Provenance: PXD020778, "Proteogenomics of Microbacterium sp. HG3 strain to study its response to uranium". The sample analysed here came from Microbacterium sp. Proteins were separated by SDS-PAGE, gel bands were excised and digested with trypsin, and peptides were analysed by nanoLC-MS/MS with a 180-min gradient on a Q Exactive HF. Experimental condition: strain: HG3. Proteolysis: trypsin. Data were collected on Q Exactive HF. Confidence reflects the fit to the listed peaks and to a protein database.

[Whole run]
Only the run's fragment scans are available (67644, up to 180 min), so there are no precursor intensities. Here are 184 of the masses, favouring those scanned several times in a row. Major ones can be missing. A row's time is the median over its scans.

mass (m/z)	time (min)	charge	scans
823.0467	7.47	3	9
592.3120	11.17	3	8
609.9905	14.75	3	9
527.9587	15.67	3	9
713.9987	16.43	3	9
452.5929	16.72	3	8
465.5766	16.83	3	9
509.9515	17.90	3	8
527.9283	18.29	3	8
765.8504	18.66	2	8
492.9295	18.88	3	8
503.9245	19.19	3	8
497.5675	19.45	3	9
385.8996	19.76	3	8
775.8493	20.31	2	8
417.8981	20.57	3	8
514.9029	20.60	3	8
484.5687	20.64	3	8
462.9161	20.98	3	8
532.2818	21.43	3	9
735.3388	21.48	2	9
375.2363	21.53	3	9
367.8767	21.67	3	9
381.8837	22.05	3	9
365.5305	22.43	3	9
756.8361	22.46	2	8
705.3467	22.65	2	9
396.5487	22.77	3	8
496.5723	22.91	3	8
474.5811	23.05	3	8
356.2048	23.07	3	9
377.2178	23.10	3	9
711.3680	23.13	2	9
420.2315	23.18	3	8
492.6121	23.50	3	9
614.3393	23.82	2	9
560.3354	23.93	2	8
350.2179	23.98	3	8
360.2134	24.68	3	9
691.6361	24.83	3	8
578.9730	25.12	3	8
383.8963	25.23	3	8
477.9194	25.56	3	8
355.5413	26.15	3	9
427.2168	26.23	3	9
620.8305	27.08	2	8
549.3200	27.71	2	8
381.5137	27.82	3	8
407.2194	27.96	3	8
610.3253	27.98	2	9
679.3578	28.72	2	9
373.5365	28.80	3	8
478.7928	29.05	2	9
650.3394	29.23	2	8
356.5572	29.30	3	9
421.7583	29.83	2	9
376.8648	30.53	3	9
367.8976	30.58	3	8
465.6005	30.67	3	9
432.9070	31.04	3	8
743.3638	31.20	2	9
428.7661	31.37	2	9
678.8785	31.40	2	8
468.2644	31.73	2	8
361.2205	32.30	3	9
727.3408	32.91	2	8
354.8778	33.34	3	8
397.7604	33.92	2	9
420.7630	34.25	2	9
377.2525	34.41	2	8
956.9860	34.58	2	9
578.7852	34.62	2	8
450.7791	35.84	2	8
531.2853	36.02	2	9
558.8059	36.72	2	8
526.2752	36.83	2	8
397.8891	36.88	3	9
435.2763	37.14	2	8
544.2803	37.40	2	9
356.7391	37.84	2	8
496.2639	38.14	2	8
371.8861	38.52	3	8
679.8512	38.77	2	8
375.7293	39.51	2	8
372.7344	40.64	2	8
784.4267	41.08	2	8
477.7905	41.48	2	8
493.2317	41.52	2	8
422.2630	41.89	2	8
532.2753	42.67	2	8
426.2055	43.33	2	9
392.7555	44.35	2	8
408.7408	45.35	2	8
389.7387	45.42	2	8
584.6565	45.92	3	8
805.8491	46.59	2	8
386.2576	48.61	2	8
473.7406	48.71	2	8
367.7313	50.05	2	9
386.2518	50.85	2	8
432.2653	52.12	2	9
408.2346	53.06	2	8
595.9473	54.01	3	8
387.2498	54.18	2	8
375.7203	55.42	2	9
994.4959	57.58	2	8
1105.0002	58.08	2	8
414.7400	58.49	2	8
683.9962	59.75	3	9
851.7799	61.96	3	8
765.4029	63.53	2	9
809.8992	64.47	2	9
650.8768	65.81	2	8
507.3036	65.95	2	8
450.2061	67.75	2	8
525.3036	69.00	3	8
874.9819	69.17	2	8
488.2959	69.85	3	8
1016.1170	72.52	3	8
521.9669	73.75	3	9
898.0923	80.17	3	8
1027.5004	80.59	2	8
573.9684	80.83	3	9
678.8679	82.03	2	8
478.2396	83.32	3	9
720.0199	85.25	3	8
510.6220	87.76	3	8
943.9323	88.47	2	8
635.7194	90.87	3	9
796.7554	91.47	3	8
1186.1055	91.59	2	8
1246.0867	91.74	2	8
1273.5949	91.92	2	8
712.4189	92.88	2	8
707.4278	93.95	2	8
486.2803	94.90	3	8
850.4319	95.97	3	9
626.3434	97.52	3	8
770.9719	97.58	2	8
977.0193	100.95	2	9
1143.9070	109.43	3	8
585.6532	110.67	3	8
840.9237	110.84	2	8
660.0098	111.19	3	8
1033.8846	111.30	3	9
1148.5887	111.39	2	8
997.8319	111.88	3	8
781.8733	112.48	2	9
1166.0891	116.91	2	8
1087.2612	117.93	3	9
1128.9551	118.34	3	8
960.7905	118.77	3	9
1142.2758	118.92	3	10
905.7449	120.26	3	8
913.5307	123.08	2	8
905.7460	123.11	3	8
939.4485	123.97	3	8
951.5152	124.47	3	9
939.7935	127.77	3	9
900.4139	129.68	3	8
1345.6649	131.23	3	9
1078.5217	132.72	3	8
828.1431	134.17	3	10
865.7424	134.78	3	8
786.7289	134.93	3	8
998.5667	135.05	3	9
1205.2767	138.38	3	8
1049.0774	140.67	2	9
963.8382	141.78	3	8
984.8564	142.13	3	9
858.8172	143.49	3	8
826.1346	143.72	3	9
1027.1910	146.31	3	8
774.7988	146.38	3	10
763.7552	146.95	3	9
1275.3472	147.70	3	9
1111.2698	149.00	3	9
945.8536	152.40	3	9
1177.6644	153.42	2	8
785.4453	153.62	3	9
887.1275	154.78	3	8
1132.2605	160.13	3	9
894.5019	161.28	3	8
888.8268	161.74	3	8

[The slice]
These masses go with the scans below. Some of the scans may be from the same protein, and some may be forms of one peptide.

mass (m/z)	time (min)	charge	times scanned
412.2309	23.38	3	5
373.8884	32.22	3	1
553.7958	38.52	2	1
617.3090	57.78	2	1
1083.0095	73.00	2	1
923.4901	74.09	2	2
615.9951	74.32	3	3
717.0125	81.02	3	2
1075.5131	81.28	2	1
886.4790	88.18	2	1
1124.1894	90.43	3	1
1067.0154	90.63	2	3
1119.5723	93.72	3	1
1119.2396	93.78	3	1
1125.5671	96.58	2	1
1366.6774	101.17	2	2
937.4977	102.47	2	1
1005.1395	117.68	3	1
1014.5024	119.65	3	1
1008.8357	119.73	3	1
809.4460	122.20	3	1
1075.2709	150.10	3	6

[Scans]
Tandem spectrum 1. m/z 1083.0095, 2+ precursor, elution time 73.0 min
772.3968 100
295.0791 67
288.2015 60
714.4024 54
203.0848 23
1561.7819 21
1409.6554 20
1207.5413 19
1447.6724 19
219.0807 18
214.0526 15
Best hit: M(+15.99)ATGEVLGALAM(+15.99)TDPGAGSDLR (low)
Ions assigned: 288.2015 = y2 | 772.3968 = y8 | 1447.6724 = y15 | 219.0807 = b2

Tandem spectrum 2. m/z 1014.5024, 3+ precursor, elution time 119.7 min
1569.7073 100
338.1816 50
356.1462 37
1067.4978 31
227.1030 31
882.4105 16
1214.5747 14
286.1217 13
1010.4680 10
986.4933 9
Best hit: ATM(+15.99)LAAGEAGLIGLSVPEEFGGAGMLQDYR selected as M+1 (low)
Ions assigned: 338.1816 = y2 | 882.4105 = y7 | 1010.4680 = y9 | 1067.4978 = y10 | 1214.5747 = y11 | 1569.7073 = y14 | 227.1030 = int. PE | 356.1462 = int. PEE

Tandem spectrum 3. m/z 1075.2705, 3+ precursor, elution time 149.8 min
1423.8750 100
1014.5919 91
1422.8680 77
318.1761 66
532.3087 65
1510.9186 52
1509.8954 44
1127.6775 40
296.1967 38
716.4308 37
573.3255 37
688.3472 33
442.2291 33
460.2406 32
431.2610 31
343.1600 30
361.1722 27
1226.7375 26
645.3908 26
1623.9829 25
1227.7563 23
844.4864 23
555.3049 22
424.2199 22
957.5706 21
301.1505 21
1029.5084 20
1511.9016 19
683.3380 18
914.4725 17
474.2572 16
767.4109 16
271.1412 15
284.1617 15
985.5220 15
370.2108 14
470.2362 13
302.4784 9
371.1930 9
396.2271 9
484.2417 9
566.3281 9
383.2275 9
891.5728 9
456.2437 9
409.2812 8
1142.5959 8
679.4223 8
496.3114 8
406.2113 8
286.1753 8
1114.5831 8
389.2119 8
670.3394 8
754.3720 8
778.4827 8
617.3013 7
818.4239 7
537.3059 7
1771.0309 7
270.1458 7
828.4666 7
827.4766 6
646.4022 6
Best hit: VSTTAIDPTVAAGAAQFLSPVVLGLQALTINGK (very high)
Ions assigned: 318.1761 = y3 | 431.2610 = y4 | 532.3087 = y5 | 645.3908 = y6 | 716.4308 = y7 | 844.4864 = y8 | 957.5706 = y9 | 1014.5919 = y10 | 1127.6775 = y11 | 1226.7375 = y12 | 1422.8680 = y14 | 1509.8954 = y15 | 460.2406 = b5 | 573.3255 = b6 | 688.3472 = b7 | 985.5220 = b10 | 301.1505 = y3-NH3 | 270.1458 = b3-H2O | 371.1930 = b4-H2O | 442.2291 = b5-H2O | 670.3394 = b7-H2O | 271.1412 = int. AAQ | 284.1617 = int. SPV | 286.1753 = int. TAI | 296.1967 = int. PVV | 361.1722 = int. STTA | 370.2108 = int. GLQA | 383.2275 = int. SPVV | 409.2812 = int. PVVL | 1423.8750 = y14 isotope

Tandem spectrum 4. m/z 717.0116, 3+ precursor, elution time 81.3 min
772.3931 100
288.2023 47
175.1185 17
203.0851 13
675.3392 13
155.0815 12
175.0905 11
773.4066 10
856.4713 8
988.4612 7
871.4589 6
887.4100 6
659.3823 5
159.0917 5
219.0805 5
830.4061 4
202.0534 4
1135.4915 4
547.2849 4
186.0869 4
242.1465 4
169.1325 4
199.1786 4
Best hit: MATGEVLGALAM(+15.99)TDPGAGSDLR (high)
Ions assigned: 175.1185 = y1 | 288.2023 = y2 | 547.2849 = y5 | 675.3392 = y7 | 772.3931 = y8 | 887.4100 = y9 | 988.4612 = y10 | 1135.4915 = y11 | 203.0851 = b2 | 830.4061 = b9 | 175.0905 = a2 | 155.0815 = int. PG | 186.0869 = int. GAG | 219.0805 = int. AM(+15.99)

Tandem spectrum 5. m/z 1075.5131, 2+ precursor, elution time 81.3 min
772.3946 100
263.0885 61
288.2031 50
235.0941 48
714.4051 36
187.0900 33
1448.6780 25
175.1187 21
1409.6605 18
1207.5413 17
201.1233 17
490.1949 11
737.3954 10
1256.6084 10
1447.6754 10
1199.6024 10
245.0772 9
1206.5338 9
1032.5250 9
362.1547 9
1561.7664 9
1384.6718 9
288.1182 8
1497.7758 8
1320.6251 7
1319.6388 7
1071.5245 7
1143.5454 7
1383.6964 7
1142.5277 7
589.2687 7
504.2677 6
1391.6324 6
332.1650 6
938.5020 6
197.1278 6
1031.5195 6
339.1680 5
Best hit: MATGEVLGALAM(+15.99)TDPGAGSDLR selected as M+1 (high)
Ions assigned: 175.1187 = y1 | 288.2031 = y2 | 772.3946 = y8 | 1206.5338 = y12 | 1319.6388 = y13 | 1447.6754 = y15 | 490.1949 = b5 | 589.2687 = b6 | 1143.5454 = b12-H2O | 288.1182 = int. TGE | 332.1650 = int. LAM(+15.99) | 1207.5413 = y12 isotope | 1448.6780 = y15 isotope

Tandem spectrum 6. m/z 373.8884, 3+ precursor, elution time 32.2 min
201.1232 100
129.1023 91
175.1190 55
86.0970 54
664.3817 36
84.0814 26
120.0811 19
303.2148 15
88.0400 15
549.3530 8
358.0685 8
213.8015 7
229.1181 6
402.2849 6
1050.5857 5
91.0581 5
Best hit: DLVKDFVKR (very high)
Ions assigned: 175.1190 = y1 | 303.2148 = y2 | 402.2849 = y3 | 549.3530 = y4 | 664.3817 = y5 | 229.1181 = b2 | 88.0400 = a1 | 201.1232 = a2 | 84.0814 = imm. K-NH3 | 86.0970 = imm. L/I | 120.0811 = imm. F

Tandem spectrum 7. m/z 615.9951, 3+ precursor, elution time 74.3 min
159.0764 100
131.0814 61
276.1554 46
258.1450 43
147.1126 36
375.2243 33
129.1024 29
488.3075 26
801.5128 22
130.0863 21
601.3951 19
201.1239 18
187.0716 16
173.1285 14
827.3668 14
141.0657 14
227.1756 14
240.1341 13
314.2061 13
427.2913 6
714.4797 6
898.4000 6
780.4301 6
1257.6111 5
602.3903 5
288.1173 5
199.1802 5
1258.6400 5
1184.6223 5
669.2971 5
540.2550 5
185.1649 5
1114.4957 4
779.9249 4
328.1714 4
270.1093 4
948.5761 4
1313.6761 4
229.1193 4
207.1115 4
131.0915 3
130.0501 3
Best hit: TGEGNRPDAFSLLLVEK (very high)
Ions assigned: 147.1126 = y1 | 276.1554 = y2 | 375.2243 = y3 | 488.3075 = y4 | 601.3951 = y5 | 714.4797 = y6 | 801.5128 = y7 | 948.5761 = y8 | 779.9249 = y14(2+) | 159.0764 = b2 | 288.1173 = b3 | 827.3668 = b8 | 898.4000 = b9 | 129.1024 = y1-H2O | 130.0863 = y1-NH3 | 258.1450 = y2-H2O | 141.0657 = b2-H2O | 270.1093 = b3-H2O | 1114.4957 = b11-H2O | 131.0814 = a2 | 173.1285 = int. SL-CO | 187.0716 = int. GE | 199.1802 = int. LL-CO | 201.1239 = int. SL | 227.1756 = int. LL | 229.1193 = int. VE | 314.2061 = int. SLL | 328.1714 = int. GNR | 427.2913 = int. SLLL | 131.0915 = y1-NH3 isotope | 780.4301 = y14(2+) isotope

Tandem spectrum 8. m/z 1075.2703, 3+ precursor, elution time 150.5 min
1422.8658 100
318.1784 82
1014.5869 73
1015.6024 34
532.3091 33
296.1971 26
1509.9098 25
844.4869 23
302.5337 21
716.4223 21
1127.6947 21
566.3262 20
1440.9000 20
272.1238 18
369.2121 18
Same precursor as scan 3. The peaks in common include scan 3's y3, y5, y7, y8, y10, y11, y14 and y15.
Best hit: VSTTAIDPTVAAGAAQFLSPVVLGLQALTINGK (high)
Ions assigned: 318.1784 = y3 | 532.3091 = y5 | 716.4223 = y7 | 844.4869 = y8 | 1014.5869 = y10 | 1127.6947 = y11 | 1422.8658 = y14 | 1509.9098 = y15 | 296.1971 = int. PVV | 369.2121 = int. PTVA

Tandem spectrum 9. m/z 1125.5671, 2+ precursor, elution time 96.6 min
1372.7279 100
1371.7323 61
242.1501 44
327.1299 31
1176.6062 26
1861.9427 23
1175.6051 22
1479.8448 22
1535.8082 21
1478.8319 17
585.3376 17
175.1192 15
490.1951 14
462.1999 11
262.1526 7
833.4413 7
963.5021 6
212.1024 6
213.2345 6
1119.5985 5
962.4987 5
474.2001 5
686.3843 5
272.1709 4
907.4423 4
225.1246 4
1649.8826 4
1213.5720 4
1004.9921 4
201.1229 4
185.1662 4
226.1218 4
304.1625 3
Best hit: no reliable match
Seems to contain ions of: LQFPNDYPVGGVEFTPLAER/2 at m/z 1125.06, with 175.1192 = y1 | 242.1501 = b2 | 304.1625 = y2 | 585.3376 = y5 | 686.3843 = y6 | 962.4987 = y8 | 1175.6051 = y11 | 1371.7323 = y13

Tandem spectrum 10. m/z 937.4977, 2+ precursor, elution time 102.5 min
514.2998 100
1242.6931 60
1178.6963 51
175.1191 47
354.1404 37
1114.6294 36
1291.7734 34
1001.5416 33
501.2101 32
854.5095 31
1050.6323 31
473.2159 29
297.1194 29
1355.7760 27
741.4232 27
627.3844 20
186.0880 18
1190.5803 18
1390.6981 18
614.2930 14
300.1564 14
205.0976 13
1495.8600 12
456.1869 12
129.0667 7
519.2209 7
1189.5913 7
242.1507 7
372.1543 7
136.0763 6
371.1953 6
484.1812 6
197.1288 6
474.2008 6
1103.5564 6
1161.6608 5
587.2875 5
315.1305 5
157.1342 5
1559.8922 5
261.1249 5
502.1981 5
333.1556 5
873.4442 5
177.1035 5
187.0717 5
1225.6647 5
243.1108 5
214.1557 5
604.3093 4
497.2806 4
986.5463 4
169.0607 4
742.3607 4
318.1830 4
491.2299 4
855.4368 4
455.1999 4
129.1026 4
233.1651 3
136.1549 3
Best hit: EGQGFIQLM(+15.99)LNLPLER (very high)
Ions assigned: 175.1191 = y1 | 514.2998 = y4 | 627.3844 = y5 | 741.4232 = y6 | 854.5095 = y7 | 1001.5416 = y8 | 1114.6294 = y9 | 1242.6931 = y10 | 1355.7760 = y11 | 187.0717 = b2 | 315.1305 = b3 | 372.1543 = b4 | 519.2209 = b5 | 873.4442 = b8 | 1050.6323 = y9-CH4SO | 1178.6963 = y10-CH4SO | 1225.6647 = y10-NH3 | 1291.7734 = y11-CH4SO | 1495.8600 = y13-CH4SO | 169.0607 = b2-H2O | 297.1194 = b3-H2O | 354.1404 = b4-H2O | 501.2101 = b5-H2O | 502.1981 = b5-NH3 | 614.2930 = b6-H2O | 742.3607 = b7-H2O | 855.4368 = b8-H2O | 177.1035 = int. GF-CO | 186.0880 = int. GQ | 205.0976 = int. GF | 214.1557 = int. IQ-CO | 242.1507 = int. IQ | 243.1108 = int. GQG | 261.1249 = int. LM(+15.99) | 318.1830 = int. GFI | 333.1556 = int. QGF

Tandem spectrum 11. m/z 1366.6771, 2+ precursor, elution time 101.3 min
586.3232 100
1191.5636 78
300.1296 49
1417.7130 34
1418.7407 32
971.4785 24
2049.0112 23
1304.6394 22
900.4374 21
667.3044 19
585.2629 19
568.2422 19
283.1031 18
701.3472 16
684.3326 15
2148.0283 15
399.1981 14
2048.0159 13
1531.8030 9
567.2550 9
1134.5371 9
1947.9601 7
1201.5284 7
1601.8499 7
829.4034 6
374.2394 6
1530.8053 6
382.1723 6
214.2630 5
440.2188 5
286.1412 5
Best hit: NGQVDAVTTDEAILIGYAAQDPDNLK selected as M+1 (high)
Ions assigned: 374.2394 = y3 | 586.3232 = y5 | 701.3472 = y6 | 829.4034 = y7 | 900.4374 = y8 | 971.4785 = y9 | 1134.5371 = y10 | 1191.5636 = y11 | 1304.6394 = y12 | 1417.7130 = y13 | 1530.8053 = y14 | 1601.8499 = y15 | 2048.0159 = y19 | 300.1296 = b3 | 399.1981 = b4 | 585.2629 = b6 | 684.3326 = b7 | 1201.5284 = b12 | 283.1031 = b3-NH3 | 382.1723 = b4-NH3 | 567.2550 = b6-H2O | 568.2422 = b6-NH3 | 667.3044 = b7-NH3 | 286.1412 = int. VDA | 1531.8030 = y14 isotope | 2049.0112 = y19 isotope

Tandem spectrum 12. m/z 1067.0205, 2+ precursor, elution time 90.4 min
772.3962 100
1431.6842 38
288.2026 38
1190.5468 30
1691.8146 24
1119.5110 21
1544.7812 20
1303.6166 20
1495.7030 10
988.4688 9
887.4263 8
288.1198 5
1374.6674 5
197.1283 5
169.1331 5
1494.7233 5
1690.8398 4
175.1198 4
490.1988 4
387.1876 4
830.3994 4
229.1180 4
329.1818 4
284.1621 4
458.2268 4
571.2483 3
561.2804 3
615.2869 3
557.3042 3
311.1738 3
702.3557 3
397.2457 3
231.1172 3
Compared with scan 4, the neutral mass is about 15.99 Da lighter. Recurring here: scan 4's b9, y1, y2, y8, y9 and y10. Shifted by that mass: that scan's y11 to 1119.5110.
Best hit: MATGEVLGALAMTDPGAGSDLR (very high)
Ions assigned: 175.1198 = y1 | 288.2026 = y2 | 772.3962 = y8 | 887.4263 = y9 | 988.4688 = y10 | 1119.5110 = y11 | 1190.5468 = y12 | 1303.6166 = y13 | 1374.6674 = y14 | 1431.6842 = y15 | 1544.7812 = y16 | 490.1988 = b5 | 702.3557 = b7 | 830.3994 = b9 | 571.2483 = b6-H2O | 229.1180 = int. EV | 288.1198 = int. TGE | 387.1876 = int. TGEV

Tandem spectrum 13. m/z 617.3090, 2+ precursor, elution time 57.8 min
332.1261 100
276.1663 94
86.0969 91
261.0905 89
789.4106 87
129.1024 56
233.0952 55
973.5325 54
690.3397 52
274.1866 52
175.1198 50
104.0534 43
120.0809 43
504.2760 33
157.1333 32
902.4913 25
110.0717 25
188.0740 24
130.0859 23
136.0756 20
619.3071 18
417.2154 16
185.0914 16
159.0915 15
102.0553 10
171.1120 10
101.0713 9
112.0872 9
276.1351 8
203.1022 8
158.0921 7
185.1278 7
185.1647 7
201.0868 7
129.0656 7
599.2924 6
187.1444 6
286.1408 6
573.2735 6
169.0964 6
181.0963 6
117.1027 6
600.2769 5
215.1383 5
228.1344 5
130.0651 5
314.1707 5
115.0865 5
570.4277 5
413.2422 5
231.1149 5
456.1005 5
Best hit: MEAIVADLDTR (very high)
Ions assigned: 175.1198 = y1 | 276.1663 = y2 | 504.2760 = y4 | 619.3071 = y5 | 690.3397 = y6 | 789.4106 = y7 | 902.4913 = y8 | 973.5325 = y9 | 261.0905 = b2 | 332.1261 = b3 | 158.0921 = y1-NH3 | 233.0952 = a2 | 157.1333 = int. AI-CO | 171.1120 = int. VA | 185.1278 = int. AI | 201.0868 = int. EA | 286.1408 = int. VAD | 314.1707 = int. EAI | 413.2422 = int. EAIV | 86.0969 = imm. L/I | 102.0553 = imm. E | 104.0534 = imm. M | 112.0872 = imm. R-NH3

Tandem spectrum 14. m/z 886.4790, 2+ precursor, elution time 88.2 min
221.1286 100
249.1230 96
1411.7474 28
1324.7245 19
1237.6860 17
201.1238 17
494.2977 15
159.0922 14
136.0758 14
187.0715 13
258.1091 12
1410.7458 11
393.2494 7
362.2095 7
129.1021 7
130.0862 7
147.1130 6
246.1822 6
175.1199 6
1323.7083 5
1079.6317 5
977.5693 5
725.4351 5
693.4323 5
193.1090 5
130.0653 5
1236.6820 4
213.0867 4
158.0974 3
Best hit: TFISSGTTADVVVTFVK (very high)
Ions assigned: 147.1130 = y1 | 246.1822 = y2 | 393.2494 = y3 | 494.2977 = y4 | 977.5693 = y9 | 1236.6820 = y12 | 1323.7083 = y13 | 1410.7458 = y14 | 249.1230 = b2 | 362.2095 = b3 | 129.1021 = y1-H2O | 130.0862 = y1-NH3 | 221.1286 = a2 | 187.0715 = int. AD | 201.1238 = int. IS

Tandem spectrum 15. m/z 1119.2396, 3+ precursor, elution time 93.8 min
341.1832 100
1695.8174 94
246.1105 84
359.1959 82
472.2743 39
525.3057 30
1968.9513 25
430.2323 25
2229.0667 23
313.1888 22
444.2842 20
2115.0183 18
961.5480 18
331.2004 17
Best hit: TGSLIAAATQGGVIFSNAPSEYEEPLRVYGEK selected as M+1 (low)
Ions assigned: 961.5480 = y8 | 1695.8174 = y14 | 2115.0183 = y18 | 246.1105 = b3 | 359.1959 = b4 | 472.2743 = b5 | 341.1832 = b4-H2O | 525.3057 = b6-H2O | 331.2004 = a4 | 444.2842 = a5

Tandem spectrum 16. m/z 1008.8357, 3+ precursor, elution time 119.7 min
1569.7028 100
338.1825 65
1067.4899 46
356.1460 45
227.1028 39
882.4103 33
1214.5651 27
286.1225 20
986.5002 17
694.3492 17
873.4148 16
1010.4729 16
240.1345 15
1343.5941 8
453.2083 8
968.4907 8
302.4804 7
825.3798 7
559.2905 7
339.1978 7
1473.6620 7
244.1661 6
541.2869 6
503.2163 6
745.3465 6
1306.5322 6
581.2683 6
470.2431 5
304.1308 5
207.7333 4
Best hit: ATMLAAGEAGLIGLSVPEEFGGAGMLQDYR (very high)
Ions assigned: 338.1825 = y2 | 453.2083 = y3 | 581.2683 = y4 | 694.3492 = y5 | 825.3798 = y6 | 882.4103 = y7 | 1010.4729 = y9 | 1067.4899 = y10 | 1214.5651 = y11 | 1343.5941 = y12 | 1569.7028 = y14 | 304.1308 = b3 | 559.2905 = b6 | 745.3465 = b8 | 873.4148 = b10 | 986.5002 = b11 | 286.1225 = b3-H2O | 470.2431 = b5-H2O | 541.2869 = b6-H2O | 968.4907 = b11-H2O | 227.1028 = int. PE | 356.1460 = int. PEE | 503.2163 = int. PEEF

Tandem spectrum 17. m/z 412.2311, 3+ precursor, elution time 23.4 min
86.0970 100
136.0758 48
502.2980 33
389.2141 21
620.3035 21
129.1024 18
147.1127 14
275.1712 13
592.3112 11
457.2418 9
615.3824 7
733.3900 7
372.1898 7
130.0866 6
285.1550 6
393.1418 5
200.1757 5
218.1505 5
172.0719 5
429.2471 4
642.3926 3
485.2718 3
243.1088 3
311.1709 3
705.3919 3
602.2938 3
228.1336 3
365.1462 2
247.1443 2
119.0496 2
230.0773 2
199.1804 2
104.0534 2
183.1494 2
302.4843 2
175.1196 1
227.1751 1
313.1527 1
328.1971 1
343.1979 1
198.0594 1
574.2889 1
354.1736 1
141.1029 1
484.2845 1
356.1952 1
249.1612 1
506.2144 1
Best hit: KVDGGYILNGAK (very high)
Ions assigned: 147.1127 = y1 | 218.1505 = y2 | 275.1712 = y3 | 389.2141 = y4 | 502.2980 = y5 | 615.3824 = y6 | 343.1979 = b3 | 457.2418 = b5 | 620.3035 = b6 | 733.3900 = b7 | 129.1024 = y1-H2O | 130.0866 = y1-NH3 | 372.1898 = y4-NH3 | 485.2718 = y5-NH3 | 602.2938 = b6-H2O | 200.1757 = a2 | 429.2471 = a5 | 592.3112 = a6 | 705.3919 = a7 | 172.0719 = int. NG | 199.1804 = int. IL-CO | 227.1751 = int. IL | 228.1336 = int. LN | 230.0773 = int. DGG | 243.1088 = int. NGA | 285.1550 = int. LNG | 356.1952 = int. LNGA | 393.1418 = int. DGGY | 86.0970 = imm. L/I | 136.0758 = imm. Y

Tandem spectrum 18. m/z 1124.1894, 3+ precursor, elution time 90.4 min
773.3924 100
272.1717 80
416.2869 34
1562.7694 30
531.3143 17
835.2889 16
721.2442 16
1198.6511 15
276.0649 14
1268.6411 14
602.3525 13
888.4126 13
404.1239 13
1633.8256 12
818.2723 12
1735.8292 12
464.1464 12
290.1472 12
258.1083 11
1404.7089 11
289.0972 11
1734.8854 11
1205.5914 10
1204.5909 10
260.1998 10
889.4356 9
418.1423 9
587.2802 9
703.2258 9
Best hit: STDC(+57.02)QENPSSMIATLTAGTTVTSKDPVTWDR selected as M+1 (high)
Ions assigned: 290.1472 = y2 | 773.3924 = y6 | 888.4126 = y7 | 1204.5909 = y10 | 1404.7089 = y12 | 1562.7694 = y14 | 1633.8256 = y15 | 1734.8854 = y16 | 464.1464 = b4 | 721.2442 = b6 | 835.2889 = b7 | 703.2258 = b6-H2O | 818.2723 = b7-NH3 | 258.1083 = int. QE | 276.0649 = int. DC(+57.02) | 289.0972 = int. C(+57.02)Q | 404.1239 = int. DC(+57.02)Q | 587.2802 = int. PSSMIA | 1205.5914 = y10 isotope

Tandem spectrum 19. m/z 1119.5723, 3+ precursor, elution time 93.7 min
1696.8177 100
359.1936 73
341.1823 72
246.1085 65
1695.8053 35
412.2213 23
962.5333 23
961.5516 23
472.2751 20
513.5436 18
Best hit: TGSLIAAATQGGVIFSNAPSEYEEPLRVYGEK selected as M+2 (low)
Ions assigned: 961.5516 = y8 | 1695.8053 = y14 | 246.1085 = b3 | 359.1936 = b4 | 472.2751 = b5 | 341.1823 = b4-H2O | 1696.8177 = y14 isotope

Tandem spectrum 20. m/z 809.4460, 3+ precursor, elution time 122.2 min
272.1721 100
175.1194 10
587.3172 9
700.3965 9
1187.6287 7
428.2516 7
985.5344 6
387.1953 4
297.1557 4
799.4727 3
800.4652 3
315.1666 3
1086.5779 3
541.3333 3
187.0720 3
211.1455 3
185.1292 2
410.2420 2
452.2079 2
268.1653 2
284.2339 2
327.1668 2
Best hit: AAITALTGALADAVTTGEVISIDPR (high)
Ions assigned: 175.1194 = y1 | 272.1721 = y2 | 387.1953 = y3 | 587.3172 = y5 | 700.3965 = y6 | 799.4727 = y7 | 985.5344 = y9 | 1086.5779 = y10 | 1187.6287 = y11 | 428.2516 = b5 | 541.3333 = b6 | 410.2420 = b5-H2O | 185.1292 = int. AI | 187.0720 = int. AD

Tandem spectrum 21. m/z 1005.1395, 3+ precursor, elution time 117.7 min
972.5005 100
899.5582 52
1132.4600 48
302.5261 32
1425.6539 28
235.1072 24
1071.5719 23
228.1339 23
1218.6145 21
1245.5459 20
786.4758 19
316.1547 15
Best hit: MGFHGWDTAELSFTDVFVPDENLISGK selected as M+1 (low)
Ions assigned: 972.5005 = y9 | 1071.5719 = y10 | 1218.6145 = y11 | 1132.4600 = b10 | 1245.5459 = b11 | 228.1339 = int. NL | 235.1072 = int. SF

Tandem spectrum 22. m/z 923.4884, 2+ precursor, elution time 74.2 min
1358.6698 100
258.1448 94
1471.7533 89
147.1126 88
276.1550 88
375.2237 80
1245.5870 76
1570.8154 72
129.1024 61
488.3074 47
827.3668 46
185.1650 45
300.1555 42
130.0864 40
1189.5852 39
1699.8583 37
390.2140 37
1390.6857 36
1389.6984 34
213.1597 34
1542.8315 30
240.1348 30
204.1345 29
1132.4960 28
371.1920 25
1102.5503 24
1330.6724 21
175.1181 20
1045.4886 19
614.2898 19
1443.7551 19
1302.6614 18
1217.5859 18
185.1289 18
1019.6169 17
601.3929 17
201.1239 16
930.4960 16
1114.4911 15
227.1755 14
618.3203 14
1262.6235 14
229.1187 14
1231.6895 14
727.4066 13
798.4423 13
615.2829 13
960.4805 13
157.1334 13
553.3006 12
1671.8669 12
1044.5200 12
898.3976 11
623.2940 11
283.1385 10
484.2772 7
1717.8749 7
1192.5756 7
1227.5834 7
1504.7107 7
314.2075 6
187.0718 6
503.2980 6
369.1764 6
The same neutral mass as scan 7, in a different charge state and at about the same time. Shared peaks include that scan's b8, b9, y1, y2, y3, y4 and y5.
Best hit: TGEGNRPDAFSLLLVEK (very high)
Ions assigned: 147.1126 = y1 | 276.1550 = y2 | 375.2237 = y3 | 488.3074 = y4 | 601.3929 = y5 | 1019.6169 = y9 | 1231.6895 = y11 | 615.2829 = b6 | 827.3668 = b8 | 898.3976 = b9 | 1132.4960 = b11 | 1245.5870 = b12 | 623.2940 = b12(2+) | 1358.6698 = b13 | 1471.7533 = b14 | 1570.8154 = b15 | 1699.8583 = b16 | 129.1024 = y1-H2O | 130.0864 = y1-NH3 | 258.1448 = y2-H2O | 1114.4911 = b11-H2O | 1227.5834 = b12-H2O | 614.2898 = b12-H2O(2+) | 1217.5859 = a12 | 1330.6724 = a13 | 1443.7551 = a14 | 1542.8315 = a15 | 1671.8669 = a16 | 185.1650 = int. LV-CO | 187.0718 = int. GE | 201.1239 = int. SL | 213.1597 = int. LV | 227.1755 = int. LL | 229.1187 = int. VE | 314.2075 = int. SLL

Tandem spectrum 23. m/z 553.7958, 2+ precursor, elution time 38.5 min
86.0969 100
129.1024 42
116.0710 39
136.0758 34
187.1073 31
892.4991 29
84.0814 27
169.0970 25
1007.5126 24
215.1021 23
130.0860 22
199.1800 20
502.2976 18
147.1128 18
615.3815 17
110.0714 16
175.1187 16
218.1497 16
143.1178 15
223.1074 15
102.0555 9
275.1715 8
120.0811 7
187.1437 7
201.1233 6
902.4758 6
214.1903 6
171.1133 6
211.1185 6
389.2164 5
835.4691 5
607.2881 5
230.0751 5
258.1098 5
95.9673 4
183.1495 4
Against scan 17, this peptide measures about 128.09 Da lighter. Shared peaks include that scan's y1, y2, y3, y4, y5 and y6. Shifted by that mass: that scan's b3 to 215.1021 (b2 here).
Best hit: VDGGYILNGAK (very high)
Ions assigned: 147.1128 = y1 | 218.1497 = y2 | 275.1715 = y3 | 389.2164 = y4 | 502.2976 = y5 | 615.3815 = y6 | 835.4691 = y8 | 1007.5126 = y10 | 215.1021 = b2 | 129.1024 = y1-H2O | 130.0860 = y1-NH3 | 201.1233 = y2-NH3 | 187.1073 = a2 | 230.0751 = int. DGG | 84.0814 = imm. K-NH3 | 86.0969 = imm. L/I | 136.0758 = imm. Y

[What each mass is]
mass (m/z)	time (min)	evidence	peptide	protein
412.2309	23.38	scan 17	KVDGGYILNGAK	Acyl-CoA dehydrogenase family protein (A0AAJ6APV2)
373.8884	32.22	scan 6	DLVKDFVKR	Acyl-CoA dehydrogenase family protein (A0AAJ6APV2)
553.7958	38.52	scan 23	VDGGYILNGAK	Acyl-CoA dehydrogenase family protein (A0AAJ6APV2)
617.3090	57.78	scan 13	MEAIVADLDTR	-
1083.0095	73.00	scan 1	M(+15.99)ATGEVLGALAM(+15.99)TDPGAGSDLR (uncertain)	Acyl-CoA dehydrogenase family protein (A0AAJ6APV2), if the peptide is right
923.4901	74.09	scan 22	TGEGNRPDAFSLLLVEK	Acyl-CoA dehydrogenase family protein (A0AAJ6APV2)
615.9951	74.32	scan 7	TGEGNRPDAFSLLLVEK	Acyl-CoA dehydrogenase family protein (A0AAJ6APV2)
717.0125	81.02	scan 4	MATGEVLGALAM(+15.99)TDPGAGSDLR	Acyl-CoA dehydrogenase family protein (A0AAJ6APV2)
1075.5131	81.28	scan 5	MATGEVLGALAM(+15.99)TDPGAGSDLR selected as M+1	Acyl-CoA dehydrogenase family protein (A0AAJ6APV2)
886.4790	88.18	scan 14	TFISSGTTADVVVTFVK	Acyl-CoA dehydrogenase family protein (A0AAJ6APV2)
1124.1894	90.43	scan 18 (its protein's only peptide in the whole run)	STDC(+57.02)QENPSSMIATLTAGTTVTSKDPVTWDR selected as M+1	DUF4232 domain-containing protein (A0A4Y4BCJ1) (rests on one peptide)
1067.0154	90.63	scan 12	MATGEVLGALAMTDPGAGSDLR	Acyl-CoA dehydrogenase family protein (A0AAJ6APV2)
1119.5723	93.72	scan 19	TGSLIAAATQGGVIFSNAPSEYEEPLRVYGEK selected as M+2 (uncertain)	-
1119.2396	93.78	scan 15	TGSLIAAATQGGVIFSNAPSEYEEPLRVYGEK selected as M+1 (uncertain)	-
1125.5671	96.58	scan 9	unlabelled	-
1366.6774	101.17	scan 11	NGQVDAVTTDEAILIGYAAQDPDNLK selected as M+1	-
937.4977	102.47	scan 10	EGQGFIQLM(+15.99)LNLPLER	Acyl-CoA dehydrogenase family protein (A0AAJ6APV2)
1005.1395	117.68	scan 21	MGFHGWDTAELSFTDVFVPDENLISGK selected as M+1 (uncertain)	Acyl-CoA dehydrogenase family protein (A0AAJ6APV2), if the peptide is right
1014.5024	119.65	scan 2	ATM(+15.99)LAAGEAGLIGLSVPEEFGGAGMLQDYR selected as M+1 (uncertain)	Acyl-CoA dehydrogenase family protein (A0AAJ6APV2), if the peptide is right
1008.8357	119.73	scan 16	ATMLAAGEAGLIGLSVPEEFGGAGMLQDYR	Acyl-CoA dehydrogenase family protein (A0AAJ6APV2)
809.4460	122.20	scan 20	AAITALTGALADAVTTGEVISIDPR	-
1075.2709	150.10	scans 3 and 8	VSTTAIDPTVAAGAAQFLSPVVLGLQALTINGK	-

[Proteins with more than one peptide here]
- Scans 4, 5, 6, 7, 10, 12, 14, 16, 17, 22 and 23: 8 peptides of Acyl-CoA dehydrogenase family protein (PWF71_02580, A0AAJ6APV2, Microbacterium maritypicum). These scans cover residues 15-23, 42-71, 119-140, 148-193 and 234-249 of its 387 residues. Scans 1, 2 and 21 may belong here too.